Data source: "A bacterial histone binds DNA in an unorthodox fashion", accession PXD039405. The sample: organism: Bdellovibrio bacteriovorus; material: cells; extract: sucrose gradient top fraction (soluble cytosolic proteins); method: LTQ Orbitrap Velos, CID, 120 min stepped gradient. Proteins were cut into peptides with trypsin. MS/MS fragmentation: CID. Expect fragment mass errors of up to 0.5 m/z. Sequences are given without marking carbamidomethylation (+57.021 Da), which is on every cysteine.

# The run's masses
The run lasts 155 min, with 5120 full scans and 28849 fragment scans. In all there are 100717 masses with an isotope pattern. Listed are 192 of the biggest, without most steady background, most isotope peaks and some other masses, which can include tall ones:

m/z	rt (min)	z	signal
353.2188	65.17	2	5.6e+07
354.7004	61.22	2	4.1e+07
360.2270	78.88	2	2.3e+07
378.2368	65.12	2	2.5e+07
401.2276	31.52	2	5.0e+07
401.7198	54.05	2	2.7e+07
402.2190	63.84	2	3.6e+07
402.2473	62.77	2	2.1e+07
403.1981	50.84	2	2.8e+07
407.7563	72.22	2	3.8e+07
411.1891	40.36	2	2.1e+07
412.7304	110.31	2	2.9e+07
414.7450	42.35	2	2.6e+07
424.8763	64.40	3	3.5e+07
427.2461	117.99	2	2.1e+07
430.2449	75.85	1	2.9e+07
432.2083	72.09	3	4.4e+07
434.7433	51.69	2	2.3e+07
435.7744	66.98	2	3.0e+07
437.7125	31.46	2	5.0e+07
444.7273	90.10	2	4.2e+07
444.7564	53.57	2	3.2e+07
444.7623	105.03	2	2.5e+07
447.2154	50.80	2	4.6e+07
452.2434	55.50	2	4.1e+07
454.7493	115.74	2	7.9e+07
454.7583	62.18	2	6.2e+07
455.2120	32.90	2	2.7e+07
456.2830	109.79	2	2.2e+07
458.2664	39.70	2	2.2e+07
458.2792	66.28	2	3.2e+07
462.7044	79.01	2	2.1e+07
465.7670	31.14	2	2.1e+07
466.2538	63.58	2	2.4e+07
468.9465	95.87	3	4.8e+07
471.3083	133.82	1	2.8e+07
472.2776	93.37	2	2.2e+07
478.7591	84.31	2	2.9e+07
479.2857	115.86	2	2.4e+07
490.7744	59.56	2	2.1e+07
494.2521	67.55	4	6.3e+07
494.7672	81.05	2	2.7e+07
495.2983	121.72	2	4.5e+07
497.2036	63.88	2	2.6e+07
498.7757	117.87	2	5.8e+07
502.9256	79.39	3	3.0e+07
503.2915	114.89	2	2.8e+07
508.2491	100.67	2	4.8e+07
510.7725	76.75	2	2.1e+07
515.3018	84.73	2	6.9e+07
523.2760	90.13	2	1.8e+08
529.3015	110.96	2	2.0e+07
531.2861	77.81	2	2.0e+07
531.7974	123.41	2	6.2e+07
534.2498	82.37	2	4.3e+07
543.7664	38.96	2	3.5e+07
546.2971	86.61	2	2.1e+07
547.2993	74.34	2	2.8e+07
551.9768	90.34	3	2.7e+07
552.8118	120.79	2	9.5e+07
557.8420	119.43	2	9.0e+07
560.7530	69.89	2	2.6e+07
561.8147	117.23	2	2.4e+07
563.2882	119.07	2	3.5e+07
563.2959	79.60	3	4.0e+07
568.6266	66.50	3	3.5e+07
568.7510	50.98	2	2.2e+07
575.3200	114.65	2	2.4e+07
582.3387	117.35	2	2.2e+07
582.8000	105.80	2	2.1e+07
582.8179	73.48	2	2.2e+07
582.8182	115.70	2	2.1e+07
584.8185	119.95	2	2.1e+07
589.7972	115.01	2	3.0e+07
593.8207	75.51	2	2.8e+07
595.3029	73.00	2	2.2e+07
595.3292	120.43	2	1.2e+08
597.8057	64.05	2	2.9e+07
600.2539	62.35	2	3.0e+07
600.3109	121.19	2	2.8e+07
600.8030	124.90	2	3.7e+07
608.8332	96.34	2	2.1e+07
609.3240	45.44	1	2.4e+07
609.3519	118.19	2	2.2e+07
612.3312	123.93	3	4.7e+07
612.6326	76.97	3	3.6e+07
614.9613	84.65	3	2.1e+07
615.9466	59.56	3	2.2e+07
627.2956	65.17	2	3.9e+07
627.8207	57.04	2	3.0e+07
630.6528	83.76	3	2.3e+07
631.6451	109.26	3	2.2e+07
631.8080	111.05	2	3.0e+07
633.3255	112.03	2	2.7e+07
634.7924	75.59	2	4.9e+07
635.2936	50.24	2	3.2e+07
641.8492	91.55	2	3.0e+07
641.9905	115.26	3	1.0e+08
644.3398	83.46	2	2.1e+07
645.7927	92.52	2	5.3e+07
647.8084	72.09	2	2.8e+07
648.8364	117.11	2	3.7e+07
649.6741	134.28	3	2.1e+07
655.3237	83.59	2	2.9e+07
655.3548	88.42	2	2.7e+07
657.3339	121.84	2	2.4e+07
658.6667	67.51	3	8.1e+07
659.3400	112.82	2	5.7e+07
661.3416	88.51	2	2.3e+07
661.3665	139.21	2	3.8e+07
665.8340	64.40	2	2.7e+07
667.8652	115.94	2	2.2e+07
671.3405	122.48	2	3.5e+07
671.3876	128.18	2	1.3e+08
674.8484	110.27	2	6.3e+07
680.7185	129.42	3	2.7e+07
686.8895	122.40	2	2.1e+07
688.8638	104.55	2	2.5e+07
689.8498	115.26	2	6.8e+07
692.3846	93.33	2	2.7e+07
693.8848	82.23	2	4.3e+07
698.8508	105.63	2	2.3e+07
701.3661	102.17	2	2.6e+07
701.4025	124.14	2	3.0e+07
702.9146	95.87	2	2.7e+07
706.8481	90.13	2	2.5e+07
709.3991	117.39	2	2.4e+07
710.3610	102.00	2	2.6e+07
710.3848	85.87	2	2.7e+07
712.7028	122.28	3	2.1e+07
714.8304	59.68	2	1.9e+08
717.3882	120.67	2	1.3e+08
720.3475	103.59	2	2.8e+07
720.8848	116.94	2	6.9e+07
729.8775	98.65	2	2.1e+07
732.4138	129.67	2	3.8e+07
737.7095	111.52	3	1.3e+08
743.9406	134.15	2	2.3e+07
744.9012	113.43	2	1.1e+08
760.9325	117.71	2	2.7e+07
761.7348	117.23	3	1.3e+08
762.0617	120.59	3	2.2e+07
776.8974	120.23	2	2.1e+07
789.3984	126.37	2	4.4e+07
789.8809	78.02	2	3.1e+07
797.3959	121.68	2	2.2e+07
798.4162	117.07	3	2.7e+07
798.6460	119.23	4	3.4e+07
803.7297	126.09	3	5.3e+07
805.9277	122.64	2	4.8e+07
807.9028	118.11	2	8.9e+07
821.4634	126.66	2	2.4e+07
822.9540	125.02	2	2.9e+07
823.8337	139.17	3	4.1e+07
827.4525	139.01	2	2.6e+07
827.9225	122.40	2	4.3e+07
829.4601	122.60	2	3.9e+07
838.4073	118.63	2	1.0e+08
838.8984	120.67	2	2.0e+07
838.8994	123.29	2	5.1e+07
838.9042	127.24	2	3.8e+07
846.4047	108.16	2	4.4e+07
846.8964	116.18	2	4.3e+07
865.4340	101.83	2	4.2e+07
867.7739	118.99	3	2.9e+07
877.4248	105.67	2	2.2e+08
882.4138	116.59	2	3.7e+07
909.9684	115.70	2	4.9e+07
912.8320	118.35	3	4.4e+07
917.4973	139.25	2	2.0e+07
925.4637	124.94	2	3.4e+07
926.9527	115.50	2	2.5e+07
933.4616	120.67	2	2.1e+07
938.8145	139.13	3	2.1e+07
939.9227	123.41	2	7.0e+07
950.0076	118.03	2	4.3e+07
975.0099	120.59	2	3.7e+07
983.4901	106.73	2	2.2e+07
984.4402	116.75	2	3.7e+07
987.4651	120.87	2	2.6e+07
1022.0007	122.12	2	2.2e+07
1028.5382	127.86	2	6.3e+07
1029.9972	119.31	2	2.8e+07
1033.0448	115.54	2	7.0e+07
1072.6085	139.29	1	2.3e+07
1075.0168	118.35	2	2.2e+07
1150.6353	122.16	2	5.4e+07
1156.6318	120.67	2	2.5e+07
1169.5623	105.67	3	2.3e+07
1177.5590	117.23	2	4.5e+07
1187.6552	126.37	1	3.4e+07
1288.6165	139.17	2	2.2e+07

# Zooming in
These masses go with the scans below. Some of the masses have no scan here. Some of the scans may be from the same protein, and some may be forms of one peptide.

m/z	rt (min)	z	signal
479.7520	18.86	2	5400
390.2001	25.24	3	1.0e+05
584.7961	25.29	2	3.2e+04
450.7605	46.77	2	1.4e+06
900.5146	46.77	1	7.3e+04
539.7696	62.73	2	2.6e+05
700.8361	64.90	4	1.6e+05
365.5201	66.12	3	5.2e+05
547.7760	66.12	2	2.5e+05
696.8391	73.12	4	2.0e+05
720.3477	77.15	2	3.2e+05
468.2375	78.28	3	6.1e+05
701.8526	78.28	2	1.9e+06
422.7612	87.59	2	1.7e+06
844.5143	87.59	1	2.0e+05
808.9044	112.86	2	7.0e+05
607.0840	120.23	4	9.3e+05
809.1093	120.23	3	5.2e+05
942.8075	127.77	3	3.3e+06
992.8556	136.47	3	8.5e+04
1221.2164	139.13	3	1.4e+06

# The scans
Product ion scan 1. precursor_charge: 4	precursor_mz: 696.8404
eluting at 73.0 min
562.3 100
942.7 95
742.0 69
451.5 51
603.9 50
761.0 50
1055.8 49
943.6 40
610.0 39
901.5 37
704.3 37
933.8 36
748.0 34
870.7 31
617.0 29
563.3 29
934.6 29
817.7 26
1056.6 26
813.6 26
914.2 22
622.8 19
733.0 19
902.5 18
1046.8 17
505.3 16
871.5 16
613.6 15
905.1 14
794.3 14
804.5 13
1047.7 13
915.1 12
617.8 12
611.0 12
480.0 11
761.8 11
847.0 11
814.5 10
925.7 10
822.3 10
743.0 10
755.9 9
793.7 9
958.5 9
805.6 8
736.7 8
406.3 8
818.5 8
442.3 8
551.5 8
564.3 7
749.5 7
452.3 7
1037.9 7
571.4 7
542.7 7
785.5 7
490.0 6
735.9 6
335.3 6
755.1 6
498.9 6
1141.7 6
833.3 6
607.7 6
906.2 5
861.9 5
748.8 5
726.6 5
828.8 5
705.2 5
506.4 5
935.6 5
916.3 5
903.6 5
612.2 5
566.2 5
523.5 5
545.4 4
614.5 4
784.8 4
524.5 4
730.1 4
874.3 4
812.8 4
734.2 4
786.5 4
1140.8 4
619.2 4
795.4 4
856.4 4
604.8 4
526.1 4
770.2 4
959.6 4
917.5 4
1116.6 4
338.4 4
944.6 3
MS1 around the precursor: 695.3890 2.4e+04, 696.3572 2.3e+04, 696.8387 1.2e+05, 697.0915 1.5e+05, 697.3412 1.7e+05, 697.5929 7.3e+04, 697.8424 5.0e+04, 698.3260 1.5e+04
Proposed sequence: NSTIDREAHGHLYMNSGPEIGVASTK
ID confidence: secure
Source protein: Glutamine--fructose-6-phosphate aminotransferase [isomerizing] (glmS, Q6MHW0)
Fragment assignments:
y3 335.3
y4 406.3
y5 505.3
y6 562.3
y8 804.5
y9 901.5
y9 2+ 451.5
y10 958.5
y10 2+ 480.0
b13 2+ 748.0
b14 2+ 813.6
b15 2+ 870.7
b16 2+ 914.2
b17 2+ 942.7
b19 2+ 1055.8
b19 3+ 704.3
b20 3+ 742.0
b21 3+ 761.0
b23 3+ 817.7
b16-H2O 2+ 905.1
b11 2+ or b16 3+ 610.0
y5 isotope 506.4
y6 isotope 563.3
y8 isotope 805.6
y9 isotope 902.5
y10 isotope 959.6

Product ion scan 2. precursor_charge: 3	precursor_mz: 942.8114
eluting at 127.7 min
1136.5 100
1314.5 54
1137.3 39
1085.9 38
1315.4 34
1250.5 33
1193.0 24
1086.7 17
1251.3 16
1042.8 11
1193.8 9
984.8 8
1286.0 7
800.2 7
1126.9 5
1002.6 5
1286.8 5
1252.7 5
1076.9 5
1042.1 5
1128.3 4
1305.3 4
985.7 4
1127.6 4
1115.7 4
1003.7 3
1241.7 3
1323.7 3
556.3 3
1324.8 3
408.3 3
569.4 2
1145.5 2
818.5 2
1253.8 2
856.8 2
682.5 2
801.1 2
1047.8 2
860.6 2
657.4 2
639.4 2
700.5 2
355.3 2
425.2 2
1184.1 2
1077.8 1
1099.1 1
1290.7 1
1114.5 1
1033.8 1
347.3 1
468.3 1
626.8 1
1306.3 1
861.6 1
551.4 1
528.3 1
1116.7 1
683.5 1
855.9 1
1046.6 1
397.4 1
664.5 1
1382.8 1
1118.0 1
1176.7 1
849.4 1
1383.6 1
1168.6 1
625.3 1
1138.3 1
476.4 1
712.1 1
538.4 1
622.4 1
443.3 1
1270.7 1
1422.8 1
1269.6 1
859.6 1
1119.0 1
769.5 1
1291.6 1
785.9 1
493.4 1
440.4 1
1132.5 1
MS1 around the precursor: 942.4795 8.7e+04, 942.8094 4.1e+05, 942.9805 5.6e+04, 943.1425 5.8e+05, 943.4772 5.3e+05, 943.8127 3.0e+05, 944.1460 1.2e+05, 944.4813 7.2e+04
Proposed sequence: AQGADITSDTDSELVAHLIANEVEVTK
ID confidence: secure
Source protein: Glutamine--fructose-6-phosphate aminotransferase [isomerizing] (glmS, Q6MHW0)
Fragment assignments:
y7 818.5
y9 1002.6
y10 1115.7
y11 1252.7
y12 1323.7
y18 2+ 984.8
y19 2+ 1042.1
y20 2+ 1085.9
y21 2+ 1136.5
y22 2+ 1193.0
y23 2+ 1250.5
y24 2+ 1286.0
y25 2+ 1314.5
b6 556.3
y25-H2O 2+ 1305.3
b12-NH3 1145.5
y9 isotope 1003.7
y10 isotope 1116.7
y11 isotope 1253.8
y12 isotope 1324.8

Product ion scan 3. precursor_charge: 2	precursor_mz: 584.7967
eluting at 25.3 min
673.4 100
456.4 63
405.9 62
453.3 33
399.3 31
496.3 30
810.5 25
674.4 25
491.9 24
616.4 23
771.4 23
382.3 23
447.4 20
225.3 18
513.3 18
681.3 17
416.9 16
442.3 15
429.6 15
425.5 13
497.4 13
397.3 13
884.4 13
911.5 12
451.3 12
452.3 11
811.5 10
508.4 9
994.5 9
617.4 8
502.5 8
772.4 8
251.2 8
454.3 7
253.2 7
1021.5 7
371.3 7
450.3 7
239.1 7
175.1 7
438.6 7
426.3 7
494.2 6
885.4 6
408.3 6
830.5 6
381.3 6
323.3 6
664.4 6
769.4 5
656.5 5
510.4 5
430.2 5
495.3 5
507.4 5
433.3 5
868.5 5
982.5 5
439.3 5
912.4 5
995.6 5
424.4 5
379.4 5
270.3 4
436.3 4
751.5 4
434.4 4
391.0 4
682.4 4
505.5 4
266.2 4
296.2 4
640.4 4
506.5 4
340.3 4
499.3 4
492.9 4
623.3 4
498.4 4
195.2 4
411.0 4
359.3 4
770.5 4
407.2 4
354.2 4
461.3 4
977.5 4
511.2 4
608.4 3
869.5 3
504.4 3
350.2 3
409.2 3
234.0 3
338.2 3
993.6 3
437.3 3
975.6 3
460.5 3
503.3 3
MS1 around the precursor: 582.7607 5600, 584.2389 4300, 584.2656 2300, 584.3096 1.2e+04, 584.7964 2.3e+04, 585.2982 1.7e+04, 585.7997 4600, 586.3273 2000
Proposed sequence: WATHGKPSER
ID confidence: secure
Source protein: Glutamine--fructose-6-phosphate aminotransferase [isomerizing] (glmS, Q6MHW0)
Fragment assignments:
y1 175.1
y5 616.4
y6 673.4
y7 810.5
y7 2+ 405.9
y8 911.5
y8 2+ 456.4
y9 982.5
y9 2+ 491.9
b4 496.3
b6 681.3
b9 994.5
y8-H2O 2+ 447.4
b6-NH3 664.4
b9-NH3 977.5
b4 isotope 497.4
y5 isotope 617.4
y6 isotope 674.4
b6 isotope 682.4
y7 isotope 811.5
y8 isotope 912.4
b9 isotope 995.6

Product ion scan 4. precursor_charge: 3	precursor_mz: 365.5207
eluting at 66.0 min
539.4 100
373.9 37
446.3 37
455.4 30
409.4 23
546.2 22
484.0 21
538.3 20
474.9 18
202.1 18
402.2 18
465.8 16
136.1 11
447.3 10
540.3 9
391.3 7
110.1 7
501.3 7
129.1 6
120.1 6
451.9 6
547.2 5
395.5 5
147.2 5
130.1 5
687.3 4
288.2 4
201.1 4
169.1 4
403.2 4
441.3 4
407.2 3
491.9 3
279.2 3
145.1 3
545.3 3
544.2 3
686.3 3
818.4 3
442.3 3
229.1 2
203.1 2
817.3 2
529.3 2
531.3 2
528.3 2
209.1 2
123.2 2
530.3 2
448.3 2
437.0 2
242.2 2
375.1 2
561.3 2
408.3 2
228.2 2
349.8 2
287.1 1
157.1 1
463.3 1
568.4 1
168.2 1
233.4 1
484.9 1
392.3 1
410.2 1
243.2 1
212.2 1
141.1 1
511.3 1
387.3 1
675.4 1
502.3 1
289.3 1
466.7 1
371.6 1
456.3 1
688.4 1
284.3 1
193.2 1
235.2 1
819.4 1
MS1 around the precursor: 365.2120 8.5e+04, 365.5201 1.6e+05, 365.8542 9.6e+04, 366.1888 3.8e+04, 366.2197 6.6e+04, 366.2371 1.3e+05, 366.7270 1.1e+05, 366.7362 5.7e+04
Proposed sequence: QGYAHFMLK
ID confidence: secure
Source protein: Glutamine--fructose-6-phosphate aminotransferase [isomerizing] (glmS, Q6MHW0)
Fragment assignments:
y1 147.2
y3 391.3
y4 538.3
y6 2+ 373.9
y7 2+ 455.4
y8 2+ 484.0
b5 2+ 279.2
b8 2+ 474.9
y1-H2O 129.1
b2-NH3 169.1
b4-H2O 402.2
b5-H2O 539.4
b7-H2O 2+ 409.4
b8-H2O 2+ 465.8
b4-H2O 2+ or b4-NH3 2+ 202.1
imm(H) 110.1
imm(F) 120.1
imm(Y) 136.1
y3 isotope 392.3
b5-H2O isotope 540.3

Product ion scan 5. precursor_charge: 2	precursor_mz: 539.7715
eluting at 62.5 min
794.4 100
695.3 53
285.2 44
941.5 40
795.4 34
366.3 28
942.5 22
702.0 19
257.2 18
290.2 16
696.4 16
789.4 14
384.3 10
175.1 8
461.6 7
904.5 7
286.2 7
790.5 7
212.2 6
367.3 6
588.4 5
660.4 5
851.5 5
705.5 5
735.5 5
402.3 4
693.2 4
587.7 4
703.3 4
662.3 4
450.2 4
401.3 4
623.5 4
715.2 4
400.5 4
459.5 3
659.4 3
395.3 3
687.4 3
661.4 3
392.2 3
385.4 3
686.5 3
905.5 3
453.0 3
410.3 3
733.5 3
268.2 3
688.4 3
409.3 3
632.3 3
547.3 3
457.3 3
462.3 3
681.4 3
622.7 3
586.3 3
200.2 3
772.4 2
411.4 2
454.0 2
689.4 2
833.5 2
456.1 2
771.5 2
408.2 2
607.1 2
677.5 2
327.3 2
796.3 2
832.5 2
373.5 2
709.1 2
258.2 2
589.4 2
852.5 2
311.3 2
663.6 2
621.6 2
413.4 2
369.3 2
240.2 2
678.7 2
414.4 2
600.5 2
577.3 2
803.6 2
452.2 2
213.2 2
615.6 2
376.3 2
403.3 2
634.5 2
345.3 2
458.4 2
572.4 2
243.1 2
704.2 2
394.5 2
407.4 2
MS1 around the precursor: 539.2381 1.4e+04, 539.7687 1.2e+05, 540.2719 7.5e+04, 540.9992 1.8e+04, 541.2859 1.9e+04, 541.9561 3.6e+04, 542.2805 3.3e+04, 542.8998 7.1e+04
Proposed sequence: HFVYLEDR
ID confidence: secure
Source protein: Glutamine--fructose-6-phosphate aminotransferase [isomerizing] (glmS, Q6MHW0)
Fragment assignments:
y1 175.1
y2 290.2
y5 695.3
y6 794.4
y7 941.5
b2 285.2
b3 384.3
b4 547.3
b5 660.4
b6 789.4
b7 904.5
b3-H2O 366.3
b6-H2O 771.5
a2 257.2
b3-H2O isotope 367.3
b3 isotope 385.4
y5 isotope 696.4
b6 isotope 790.5
y6 isotope 795.4
b7 isotope 905.5
y7 isotope 942.5

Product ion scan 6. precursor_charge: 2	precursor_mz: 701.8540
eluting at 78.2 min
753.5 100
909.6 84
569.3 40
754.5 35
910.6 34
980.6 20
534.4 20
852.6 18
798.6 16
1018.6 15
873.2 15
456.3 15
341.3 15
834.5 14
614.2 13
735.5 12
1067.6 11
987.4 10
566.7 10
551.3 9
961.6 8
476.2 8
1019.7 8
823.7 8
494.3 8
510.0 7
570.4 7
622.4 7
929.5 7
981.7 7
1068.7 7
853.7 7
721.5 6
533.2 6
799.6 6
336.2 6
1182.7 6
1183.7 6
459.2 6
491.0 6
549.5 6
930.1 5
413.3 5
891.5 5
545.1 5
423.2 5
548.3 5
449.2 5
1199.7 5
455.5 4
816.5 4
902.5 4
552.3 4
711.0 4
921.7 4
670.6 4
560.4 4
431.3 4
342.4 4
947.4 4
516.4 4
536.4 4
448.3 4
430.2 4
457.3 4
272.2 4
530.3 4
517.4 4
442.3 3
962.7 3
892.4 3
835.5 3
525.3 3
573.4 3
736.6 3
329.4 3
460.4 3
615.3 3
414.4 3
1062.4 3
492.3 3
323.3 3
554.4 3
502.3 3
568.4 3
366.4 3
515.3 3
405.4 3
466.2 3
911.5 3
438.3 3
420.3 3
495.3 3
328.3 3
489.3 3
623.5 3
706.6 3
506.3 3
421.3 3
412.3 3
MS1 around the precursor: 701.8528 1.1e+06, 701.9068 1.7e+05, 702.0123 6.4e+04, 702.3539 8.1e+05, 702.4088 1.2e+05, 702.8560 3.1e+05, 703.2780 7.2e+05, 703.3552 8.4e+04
Proposed sequence: GYDSAGVAILDHGK
ID confidence: secure
Source protein: Glutamine--fructose-6-phosphate aminotransferase [isomerizing] (glmS, Q6MHW0)
Fragment assignments:
y3 341.3
y4 456.3
y5 569.3
y7 753.5
y8 852.6
y9 909.6
y10 980.6
y11 1067.6
y11 2+ 534.4
y12 1182.7
b3 336.2
b4 423.2
b5 494.3
b6 551.3
b8 721.5
b9 834.5
b12 1199.7
y4-H2O 438.3
y7-H2O 735.5
b5-H2O 476.2
b6-H2O 533.2
b9-H2O 816.5
y4 isotope 457.3
b5 isotope 495.3
y5 isotope 570.4
y7-H2O isotope 736.6
y7 isotope 754.5
y8 isotope 853.7
y9 isotope 910.6
y10 isotope 981.7
y11 isotope 1068.7

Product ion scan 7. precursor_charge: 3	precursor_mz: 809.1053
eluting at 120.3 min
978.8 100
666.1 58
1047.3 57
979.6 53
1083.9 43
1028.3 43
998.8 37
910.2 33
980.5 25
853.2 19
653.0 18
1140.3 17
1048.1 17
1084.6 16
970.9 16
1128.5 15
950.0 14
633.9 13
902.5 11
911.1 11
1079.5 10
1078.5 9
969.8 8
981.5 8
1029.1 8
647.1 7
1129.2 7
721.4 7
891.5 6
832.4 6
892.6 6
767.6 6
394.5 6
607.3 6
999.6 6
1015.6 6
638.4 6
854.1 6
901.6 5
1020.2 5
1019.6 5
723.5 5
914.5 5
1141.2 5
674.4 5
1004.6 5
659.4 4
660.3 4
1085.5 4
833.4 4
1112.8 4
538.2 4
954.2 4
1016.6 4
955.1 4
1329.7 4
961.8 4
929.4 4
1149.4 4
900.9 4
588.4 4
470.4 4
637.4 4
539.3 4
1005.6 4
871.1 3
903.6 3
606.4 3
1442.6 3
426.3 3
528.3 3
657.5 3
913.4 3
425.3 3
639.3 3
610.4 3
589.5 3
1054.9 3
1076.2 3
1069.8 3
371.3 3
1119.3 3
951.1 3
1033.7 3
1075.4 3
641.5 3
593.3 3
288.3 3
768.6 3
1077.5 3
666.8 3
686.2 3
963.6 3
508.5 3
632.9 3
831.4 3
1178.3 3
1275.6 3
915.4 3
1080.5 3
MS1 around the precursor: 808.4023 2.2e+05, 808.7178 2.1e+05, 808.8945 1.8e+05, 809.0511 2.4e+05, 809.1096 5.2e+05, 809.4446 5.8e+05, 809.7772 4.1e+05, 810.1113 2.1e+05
Proposed sequence: GISLVHNGIIENYLDIREELK
ID confidence: secure
Source protein: Glutamine--fructose-6-phosphate aminotransferase [isomerizing] (glmS, Q6MHW0)
Fragment assignments:
y5 674.4
y7 902.5
y8 1015.6
y14 2+ 853.2
y15 2+ 910.2
y16 2+ 978.8
y16 3+ 653.0
y17 2+ 1028.3
y19 2+ 1128.5
b5 470.4
b6 607.3
b7 721.4
b9 891.5
b10 1004.6
b19 2+ 1083.9
b20 2+ 1140.3
y16-H2O 2+ or y16-NH3 2+ 969.8
y7 isotope 903.6
b10 isotope 1005.6
y8 isotope 1016.6

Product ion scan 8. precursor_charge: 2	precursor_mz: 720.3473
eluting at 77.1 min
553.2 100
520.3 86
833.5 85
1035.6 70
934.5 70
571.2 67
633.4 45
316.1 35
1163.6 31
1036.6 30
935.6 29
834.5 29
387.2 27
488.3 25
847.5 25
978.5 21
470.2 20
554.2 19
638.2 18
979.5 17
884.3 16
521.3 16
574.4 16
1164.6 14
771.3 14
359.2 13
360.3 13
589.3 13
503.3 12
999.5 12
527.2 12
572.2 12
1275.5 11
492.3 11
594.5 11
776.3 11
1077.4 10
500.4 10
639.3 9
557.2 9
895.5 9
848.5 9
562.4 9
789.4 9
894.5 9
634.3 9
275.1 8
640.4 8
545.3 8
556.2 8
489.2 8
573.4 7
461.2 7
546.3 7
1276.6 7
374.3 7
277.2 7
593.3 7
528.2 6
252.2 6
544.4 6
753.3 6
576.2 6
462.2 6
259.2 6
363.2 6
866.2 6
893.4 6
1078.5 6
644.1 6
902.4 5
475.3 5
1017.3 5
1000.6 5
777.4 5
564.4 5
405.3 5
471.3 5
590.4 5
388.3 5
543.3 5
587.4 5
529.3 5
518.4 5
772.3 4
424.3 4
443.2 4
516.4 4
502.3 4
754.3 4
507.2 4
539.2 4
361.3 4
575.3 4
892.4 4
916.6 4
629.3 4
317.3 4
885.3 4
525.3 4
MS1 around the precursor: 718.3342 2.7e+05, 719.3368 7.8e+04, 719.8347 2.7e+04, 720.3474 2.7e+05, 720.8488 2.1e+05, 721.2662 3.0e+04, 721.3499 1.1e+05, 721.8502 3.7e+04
Proposed sequence: EM[Oxidation]GATTLSICNVK
ID confidence: secure
Source protein: Glutamine--fructose-6-phosphate aminotransferase [isomerizing] (glmS, Q6MHW0)
Fragment assignments:
y4 520.3
y5 633.4
y7 833.5
y8 934.5
y9 1035.6
y9 2+ 518.4
y11 1163.6
b2 277.2
y4-H2O 502.3
y4-NH3 503.3
b2-H2O 259.2
b3-H2O 316.1
b4-H2O 387.2
b5-H2O 488.3
b6-H2O 589.3
b8-H2O 789.4
b9-H2O 902.4
b12-H2O 1275.5
a9 892.4
b4-H2O isotope 388.3
y4 isotope 521.3
b6-H2O isotope 590.4
y5 isotope 634.3
y7 isotope 834.5
y8 isotope 935.6
y9 isotope 1036.6
y11 isotope 1164.6

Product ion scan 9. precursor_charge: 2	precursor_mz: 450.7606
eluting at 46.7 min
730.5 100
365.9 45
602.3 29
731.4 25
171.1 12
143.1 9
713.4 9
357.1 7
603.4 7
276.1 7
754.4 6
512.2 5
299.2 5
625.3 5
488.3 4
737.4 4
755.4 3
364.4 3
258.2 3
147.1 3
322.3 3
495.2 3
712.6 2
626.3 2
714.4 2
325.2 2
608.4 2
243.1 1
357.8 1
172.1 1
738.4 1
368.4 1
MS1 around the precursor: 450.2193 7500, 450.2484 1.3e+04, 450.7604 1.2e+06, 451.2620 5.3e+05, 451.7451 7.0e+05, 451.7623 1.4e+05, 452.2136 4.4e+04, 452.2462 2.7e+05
Proposed sequence: AVQNVLEK
ID confidence: secure
Source protein: Glutamine--fructose-6-phosphate aminotransferase [isomerizing] (glmS, Q6MHW0)
Fragment assignments:
y1 147.1
y2 276.1
y4 488.3
y5 602.3
y6 730.5
y6 2+ 365.9
b2 171.1
b3 299.2
b5 512.2
b6 625.3
b7 754.4
y2-H2O 258.2
y6-NH3 713.4
b5-NH3 495.2
b7-NH3 737.4
a2 143.1
y5 isotope 603.4
b6 isotope 626.3
y6-NH3 isotope 714.4
y6 isotope 731.4
b7-NH3 isotope 738.4
b7 isotope 755.4

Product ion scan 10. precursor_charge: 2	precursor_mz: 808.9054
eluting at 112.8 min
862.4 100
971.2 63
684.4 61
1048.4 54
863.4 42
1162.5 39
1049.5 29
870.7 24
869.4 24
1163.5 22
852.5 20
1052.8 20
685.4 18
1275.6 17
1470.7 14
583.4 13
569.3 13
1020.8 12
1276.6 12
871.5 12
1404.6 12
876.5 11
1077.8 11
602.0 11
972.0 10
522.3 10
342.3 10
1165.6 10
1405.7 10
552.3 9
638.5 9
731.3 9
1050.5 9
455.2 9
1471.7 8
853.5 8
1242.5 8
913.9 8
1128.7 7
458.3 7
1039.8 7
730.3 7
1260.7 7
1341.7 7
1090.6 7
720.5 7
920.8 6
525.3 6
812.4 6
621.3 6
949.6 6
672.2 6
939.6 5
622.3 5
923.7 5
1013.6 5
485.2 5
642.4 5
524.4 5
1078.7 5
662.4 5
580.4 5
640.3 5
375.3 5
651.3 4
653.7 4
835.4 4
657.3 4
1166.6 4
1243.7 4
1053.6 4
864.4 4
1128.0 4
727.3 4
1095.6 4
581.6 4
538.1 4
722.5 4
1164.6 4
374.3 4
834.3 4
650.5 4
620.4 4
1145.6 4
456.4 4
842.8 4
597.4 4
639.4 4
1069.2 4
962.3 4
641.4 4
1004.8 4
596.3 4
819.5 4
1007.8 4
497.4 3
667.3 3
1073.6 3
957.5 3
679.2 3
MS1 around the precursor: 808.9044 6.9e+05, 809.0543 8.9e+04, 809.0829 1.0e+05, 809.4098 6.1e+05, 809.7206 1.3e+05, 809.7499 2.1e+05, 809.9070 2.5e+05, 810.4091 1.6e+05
Proposed sequence: IVELNWNPEM[Oxidation]VEK
ID confidence: secure
Source protein: Glutamine--fructose-6-phosphate aminotransferase [isomerizing] (glmS, Q6MHW0)
Fragment assignments:
y3 375.3
y4 522.3
y5 651.3
y7 862.4
y8 1048.4
y9 1162.5
y10 1275.6
y10 2+ 638.5
y11 1404.6
b3 342.3
b4 455.2
b5 569.3
b7 869.4
b9 1095.6
b10 1242.5
b11 1341.7
b12 1470.7
y6-H2O 730.3
y6-NH3 731.3
y9-NH3 1145.6
b5-NH3 552.3
b7-NH3 852.5
b7-NH3 isotope 853.5
y7 isotope 863.4
y8 isotope 1049.5
y9 isotope 1163.5
b10 isotope 1243.7
y10 isotope 1276.6
y11 isotope 1405.7
b12 isotope 1471.7

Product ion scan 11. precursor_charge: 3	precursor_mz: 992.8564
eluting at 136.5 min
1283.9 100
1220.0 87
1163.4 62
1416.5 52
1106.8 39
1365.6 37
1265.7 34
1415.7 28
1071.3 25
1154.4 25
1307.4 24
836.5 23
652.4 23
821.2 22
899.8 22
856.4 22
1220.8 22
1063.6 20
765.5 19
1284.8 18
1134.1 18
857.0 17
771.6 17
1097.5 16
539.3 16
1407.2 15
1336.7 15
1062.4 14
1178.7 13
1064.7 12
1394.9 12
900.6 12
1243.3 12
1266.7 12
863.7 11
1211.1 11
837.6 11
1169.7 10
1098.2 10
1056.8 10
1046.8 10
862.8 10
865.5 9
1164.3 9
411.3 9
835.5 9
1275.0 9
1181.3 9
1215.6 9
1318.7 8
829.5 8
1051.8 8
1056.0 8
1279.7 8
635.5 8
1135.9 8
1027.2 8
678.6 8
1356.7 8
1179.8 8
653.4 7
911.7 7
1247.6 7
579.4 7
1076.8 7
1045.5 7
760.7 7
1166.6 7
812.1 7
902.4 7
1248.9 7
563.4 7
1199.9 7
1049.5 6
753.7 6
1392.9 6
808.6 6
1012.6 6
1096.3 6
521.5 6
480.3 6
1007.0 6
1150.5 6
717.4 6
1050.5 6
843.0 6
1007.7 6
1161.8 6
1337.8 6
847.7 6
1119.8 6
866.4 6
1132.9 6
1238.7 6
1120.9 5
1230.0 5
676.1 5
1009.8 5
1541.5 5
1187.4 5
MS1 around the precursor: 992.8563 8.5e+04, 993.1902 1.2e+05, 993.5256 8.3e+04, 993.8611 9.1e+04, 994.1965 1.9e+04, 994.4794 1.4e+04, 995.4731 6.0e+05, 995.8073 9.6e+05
Proposed sequence: DGPPLVVGMGKDEVFVASDVQALIQYTK
ID confidence: secure
Source protein: Glutamine--fructose-6-phosphate aminotransferase [isomerizing] (glmS, Q6MHW0)
Fragment assignments:
y3 411.3
y4 539.3
y5 652.4
y6 765.5
y7 836.5
y9 1063.6
y10 1178.7
y11 1265.7
y12 1336.7
y19 2+ 1056.0
y22 2+ 1199.9
b5 480.3
b6 579.4
b12 1166.6
b15 2+ 771.6
b16 2+ 821.2
b17 2+ 856.4
b18 2+ 899.8
b20 2+ 1007.0
b21 2+ 1071.3
b22 2+ 1106.8
b23 2+ 1163.4
b24 2+ 1220.0
b25 2+ 1283.9
b26 2+ 1365.6
b27 2+ 1415.7
y9-H2O 1045.5
y11-H2O 1247.6
y12-H2O 1318.7
b8-H2O 717.4
y5 isotope 653.4
y7 isotope 837.6
y9 isotope 1064.7
y10 isotope 1179.8
y11 isotope 1266.7
y12 isotope 1337.8

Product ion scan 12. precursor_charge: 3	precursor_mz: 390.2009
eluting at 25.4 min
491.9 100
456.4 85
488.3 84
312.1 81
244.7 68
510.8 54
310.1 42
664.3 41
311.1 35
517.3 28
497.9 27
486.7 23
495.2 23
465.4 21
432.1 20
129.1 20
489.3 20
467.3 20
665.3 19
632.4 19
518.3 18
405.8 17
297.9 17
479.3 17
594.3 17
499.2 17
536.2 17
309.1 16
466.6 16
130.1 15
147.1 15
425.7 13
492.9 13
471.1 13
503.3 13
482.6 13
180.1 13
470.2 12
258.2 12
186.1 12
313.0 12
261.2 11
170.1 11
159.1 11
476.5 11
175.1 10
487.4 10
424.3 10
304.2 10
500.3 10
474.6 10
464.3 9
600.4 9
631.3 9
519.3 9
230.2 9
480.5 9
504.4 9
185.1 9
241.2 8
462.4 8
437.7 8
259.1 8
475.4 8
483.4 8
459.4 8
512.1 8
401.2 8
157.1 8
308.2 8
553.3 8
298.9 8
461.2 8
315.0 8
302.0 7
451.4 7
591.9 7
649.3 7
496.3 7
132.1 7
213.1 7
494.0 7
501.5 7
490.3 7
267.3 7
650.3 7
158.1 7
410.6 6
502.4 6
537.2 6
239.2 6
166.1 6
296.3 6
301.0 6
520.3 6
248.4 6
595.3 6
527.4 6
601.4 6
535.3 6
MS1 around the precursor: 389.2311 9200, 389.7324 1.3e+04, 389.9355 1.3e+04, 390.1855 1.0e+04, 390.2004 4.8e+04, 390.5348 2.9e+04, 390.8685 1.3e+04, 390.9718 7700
Same neutral mass as scan 3, at another charge and at about the same time. The peaks in common include scan 3's y1, y7 2+, y8 2+ and y9 2+.
Proposed sequence: WATHGKPSER
ID confidence: secure
Source protein: Glutamine--fructose-6-phosphate aminotransferase [isomerizing] (glmS, Q6MHW0)
Fragment assignments:
y1 175.1
y2 304.2
y4 488.3
y4 2+ 244.7
y7 2+ 405.8
y8 2+ 456.4
y9 2+ 491.9
b2 258.2
b5 553.3
b9 2+ 497.9
imm(W) 159.1
y4 isotope 489.3

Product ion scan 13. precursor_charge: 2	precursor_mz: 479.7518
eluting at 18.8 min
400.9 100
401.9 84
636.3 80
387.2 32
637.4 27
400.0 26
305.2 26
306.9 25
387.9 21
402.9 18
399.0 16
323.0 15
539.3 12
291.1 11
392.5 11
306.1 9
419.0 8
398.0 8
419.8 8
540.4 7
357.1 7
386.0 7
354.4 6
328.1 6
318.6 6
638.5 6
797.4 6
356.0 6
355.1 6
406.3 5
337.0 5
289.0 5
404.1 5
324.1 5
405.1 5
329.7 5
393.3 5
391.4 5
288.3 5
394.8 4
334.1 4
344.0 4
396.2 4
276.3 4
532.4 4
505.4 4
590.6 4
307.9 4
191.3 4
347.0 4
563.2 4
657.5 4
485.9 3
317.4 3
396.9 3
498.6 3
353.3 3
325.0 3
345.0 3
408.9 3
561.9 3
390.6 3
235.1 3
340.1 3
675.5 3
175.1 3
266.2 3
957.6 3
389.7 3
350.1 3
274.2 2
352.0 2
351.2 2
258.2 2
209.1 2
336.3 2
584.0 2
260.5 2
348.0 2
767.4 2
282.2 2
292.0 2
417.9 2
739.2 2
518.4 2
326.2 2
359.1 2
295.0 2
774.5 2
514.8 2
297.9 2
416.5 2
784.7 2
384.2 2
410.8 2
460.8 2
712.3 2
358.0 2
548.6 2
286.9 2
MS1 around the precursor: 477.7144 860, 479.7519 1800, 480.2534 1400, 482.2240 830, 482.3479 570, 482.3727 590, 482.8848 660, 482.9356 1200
Proposed sequence: NAHPHQVR
ID confidence: secure
Source protein: Glutamine--fructose-6-phosphate aminotransferase [isomerizing] (glmS, Q6MHW0)
Fragment assignments:
y1 175.1
y2 274.2
y4 539.3
y5 636.3
y6 2+ 387.2
b3 323.0
b7 2+ 392.5
b3-H2O 305.2
a3 295.0
y5 isotope 637.4

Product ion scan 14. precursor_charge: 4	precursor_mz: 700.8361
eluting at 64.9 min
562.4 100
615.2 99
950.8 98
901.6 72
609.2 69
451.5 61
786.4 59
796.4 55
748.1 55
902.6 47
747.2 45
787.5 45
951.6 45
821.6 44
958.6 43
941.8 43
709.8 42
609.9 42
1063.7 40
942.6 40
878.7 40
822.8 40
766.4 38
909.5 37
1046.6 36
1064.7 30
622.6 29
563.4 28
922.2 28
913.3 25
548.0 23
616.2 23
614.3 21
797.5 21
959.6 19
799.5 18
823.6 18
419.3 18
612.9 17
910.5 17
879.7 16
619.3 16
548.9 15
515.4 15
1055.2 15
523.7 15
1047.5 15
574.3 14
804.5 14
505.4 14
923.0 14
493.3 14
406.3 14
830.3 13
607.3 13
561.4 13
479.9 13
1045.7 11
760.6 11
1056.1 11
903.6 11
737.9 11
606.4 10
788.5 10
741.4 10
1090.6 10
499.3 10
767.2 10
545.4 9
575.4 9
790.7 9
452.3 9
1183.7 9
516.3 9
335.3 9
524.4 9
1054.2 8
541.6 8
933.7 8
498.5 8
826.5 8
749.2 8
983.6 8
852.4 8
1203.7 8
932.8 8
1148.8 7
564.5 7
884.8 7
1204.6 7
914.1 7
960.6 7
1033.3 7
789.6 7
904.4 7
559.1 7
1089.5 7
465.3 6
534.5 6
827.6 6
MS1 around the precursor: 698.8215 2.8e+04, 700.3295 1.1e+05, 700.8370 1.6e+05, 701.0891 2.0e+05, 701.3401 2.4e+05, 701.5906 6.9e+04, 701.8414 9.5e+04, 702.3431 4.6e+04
Relative to scan 1, the neutral mass is about 15.98 Da heavier. The peaks in common include that scan's y4, y5, y6, y8, y9, y9 2+, y10 and y10 2+. Moved by the same mass, divided by the ion's charge: scan 1's b14 2+ to 821.6, b15 2+ to 878.7, b16 2+ to 922.2, b17 2+ to 950.8, b19 2+ to 1063.7.
Proposed sequence: NSTIDREAHGHLYM[Oxidation]NSGPEIGVASTK
ID confidence: secure
Source protein: Glutamine--fructose-6-phosphate aminotransferase [isomerizing] (glmS, Q6MHW0)
Fragment assignments:
y3 335.3
y4 406.3
y5 505.4
y6 562.4
y8 804.5
y9 901.6
y9 2+ 451.5
y10 958.6
y10 2+ 479.9
y11 1045.7
b10 2+ 541.6
b11 2+ 609.9
b13 2+ 748.1
b14 2+ 821.6
b15 2+ 878.7
b16 2+ 922.2
b16 3+ 615.2
b17 2+ 950.8
b19 2+ 1063.7
b20 3+ 747.2
b21 2+ 1148.8
b21 3+ 766.4
b7-NH3 or b22 3+ 799.5
y6 isotope 563.4
y9 isotope 902.6
y10 isotope 959.6

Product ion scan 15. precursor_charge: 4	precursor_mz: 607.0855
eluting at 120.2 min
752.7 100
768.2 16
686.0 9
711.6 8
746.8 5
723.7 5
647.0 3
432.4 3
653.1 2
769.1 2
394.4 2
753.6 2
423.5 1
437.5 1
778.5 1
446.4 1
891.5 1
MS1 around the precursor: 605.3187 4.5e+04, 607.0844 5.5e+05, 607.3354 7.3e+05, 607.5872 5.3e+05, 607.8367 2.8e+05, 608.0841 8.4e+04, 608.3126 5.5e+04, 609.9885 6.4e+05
Proposed sequence: GISLVHNGIIENYLDIREELK
ID confidence: probable
Source protein: Glutamine--fructose-6-phosphate aminotransferase [isomerizing] (glmS, Q6MHW0)
Fragment assignments:
y11 2+ 711.6
y12 2+ 768.2
y17 3+ 686.0
y18 3+ 723.7
y19 3+ 752.7
b9 891.5

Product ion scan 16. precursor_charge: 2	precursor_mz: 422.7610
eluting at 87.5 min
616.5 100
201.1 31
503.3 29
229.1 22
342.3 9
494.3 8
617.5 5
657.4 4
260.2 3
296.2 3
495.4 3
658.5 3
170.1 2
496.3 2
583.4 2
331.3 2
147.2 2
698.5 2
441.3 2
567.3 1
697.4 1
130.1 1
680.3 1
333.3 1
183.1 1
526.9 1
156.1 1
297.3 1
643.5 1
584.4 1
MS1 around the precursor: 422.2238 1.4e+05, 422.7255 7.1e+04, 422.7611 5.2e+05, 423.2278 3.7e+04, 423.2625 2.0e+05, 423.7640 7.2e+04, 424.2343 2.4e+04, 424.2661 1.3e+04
Proposed sequence: DIIVSGLK
ID confidence: secure
Source protein: Glutamine--fructose-6-phosphate aminotransferase [isomerizing] (glmS, Q6MHW0)
Fragment assignments:
y1 147.2
y2 260.2
y5 503.3
y6 616.5
b2 229.1
b3 342.3
b4 441.3
a2 201.1
y6 isotope 617.5

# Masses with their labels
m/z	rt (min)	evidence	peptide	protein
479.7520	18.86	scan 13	NAHPHQVR	glmS
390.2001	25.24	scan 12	WATHGKPSER	glmS
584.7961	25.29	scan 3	WATHGKPSER	glmS
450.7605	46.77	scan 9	AVQNVLEK	glmS
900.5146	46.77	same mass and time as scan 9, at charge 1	AVQNVLEK	glmS
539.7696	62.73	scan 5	HFVYLEDR	glmS
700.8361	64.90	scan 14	NSTIDREAHGHLYM[Oxidation]NSGPEIGVASTK	glmS
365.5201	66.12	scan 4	QGYAHFMLK	glmS
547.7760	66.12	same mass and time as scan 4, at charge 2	QGYAHFMLK	glmS
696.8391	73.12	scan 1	NSTIDREAHGHLYMNSGPEIGVASTK	glmS
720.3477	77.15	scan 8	EM[Oxidation]GATTLSICNVK	glmS
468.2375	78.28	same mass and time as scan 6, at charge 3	GYDSAGVAILDHGK	glmS
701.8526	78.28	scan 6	GYDSAGVAILDHGK	glmS
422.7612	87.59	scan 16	DIIVSGLK	glmS
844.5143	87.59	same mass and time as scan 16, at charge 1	DIIVSGLK	glmS
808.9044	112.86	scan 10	IVELNWNPEM[Oxidation]VEK	glmS
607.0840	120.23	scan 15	GISLVHNGIIENYLDIREELK	glmS
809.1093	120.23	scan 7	GISLVHNGIIENYLDIREELK	glmS
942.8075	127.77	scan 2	AQGADITSDTDSELVAHLIANEVEVTK	glmS
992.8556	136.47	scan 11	DGPPLVVGMGKDEVFVASDVQALIQYTK	glmS
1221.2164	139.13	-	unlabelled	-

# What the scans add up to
- Scans 1, 2, 3, 4, 5, 6, 7, 8, 9, 10, 11, 12, 13, 14, 15 and 16: 13 peptides of Glutamine--fructose-6-phosphate aminotransferase [isomerizing] (glmS, Q6MHW0). These scans cover residues 15-22, 28-41, 74-139, 144-151, 174-209, 233-254 and 384-422 of its 628 residues.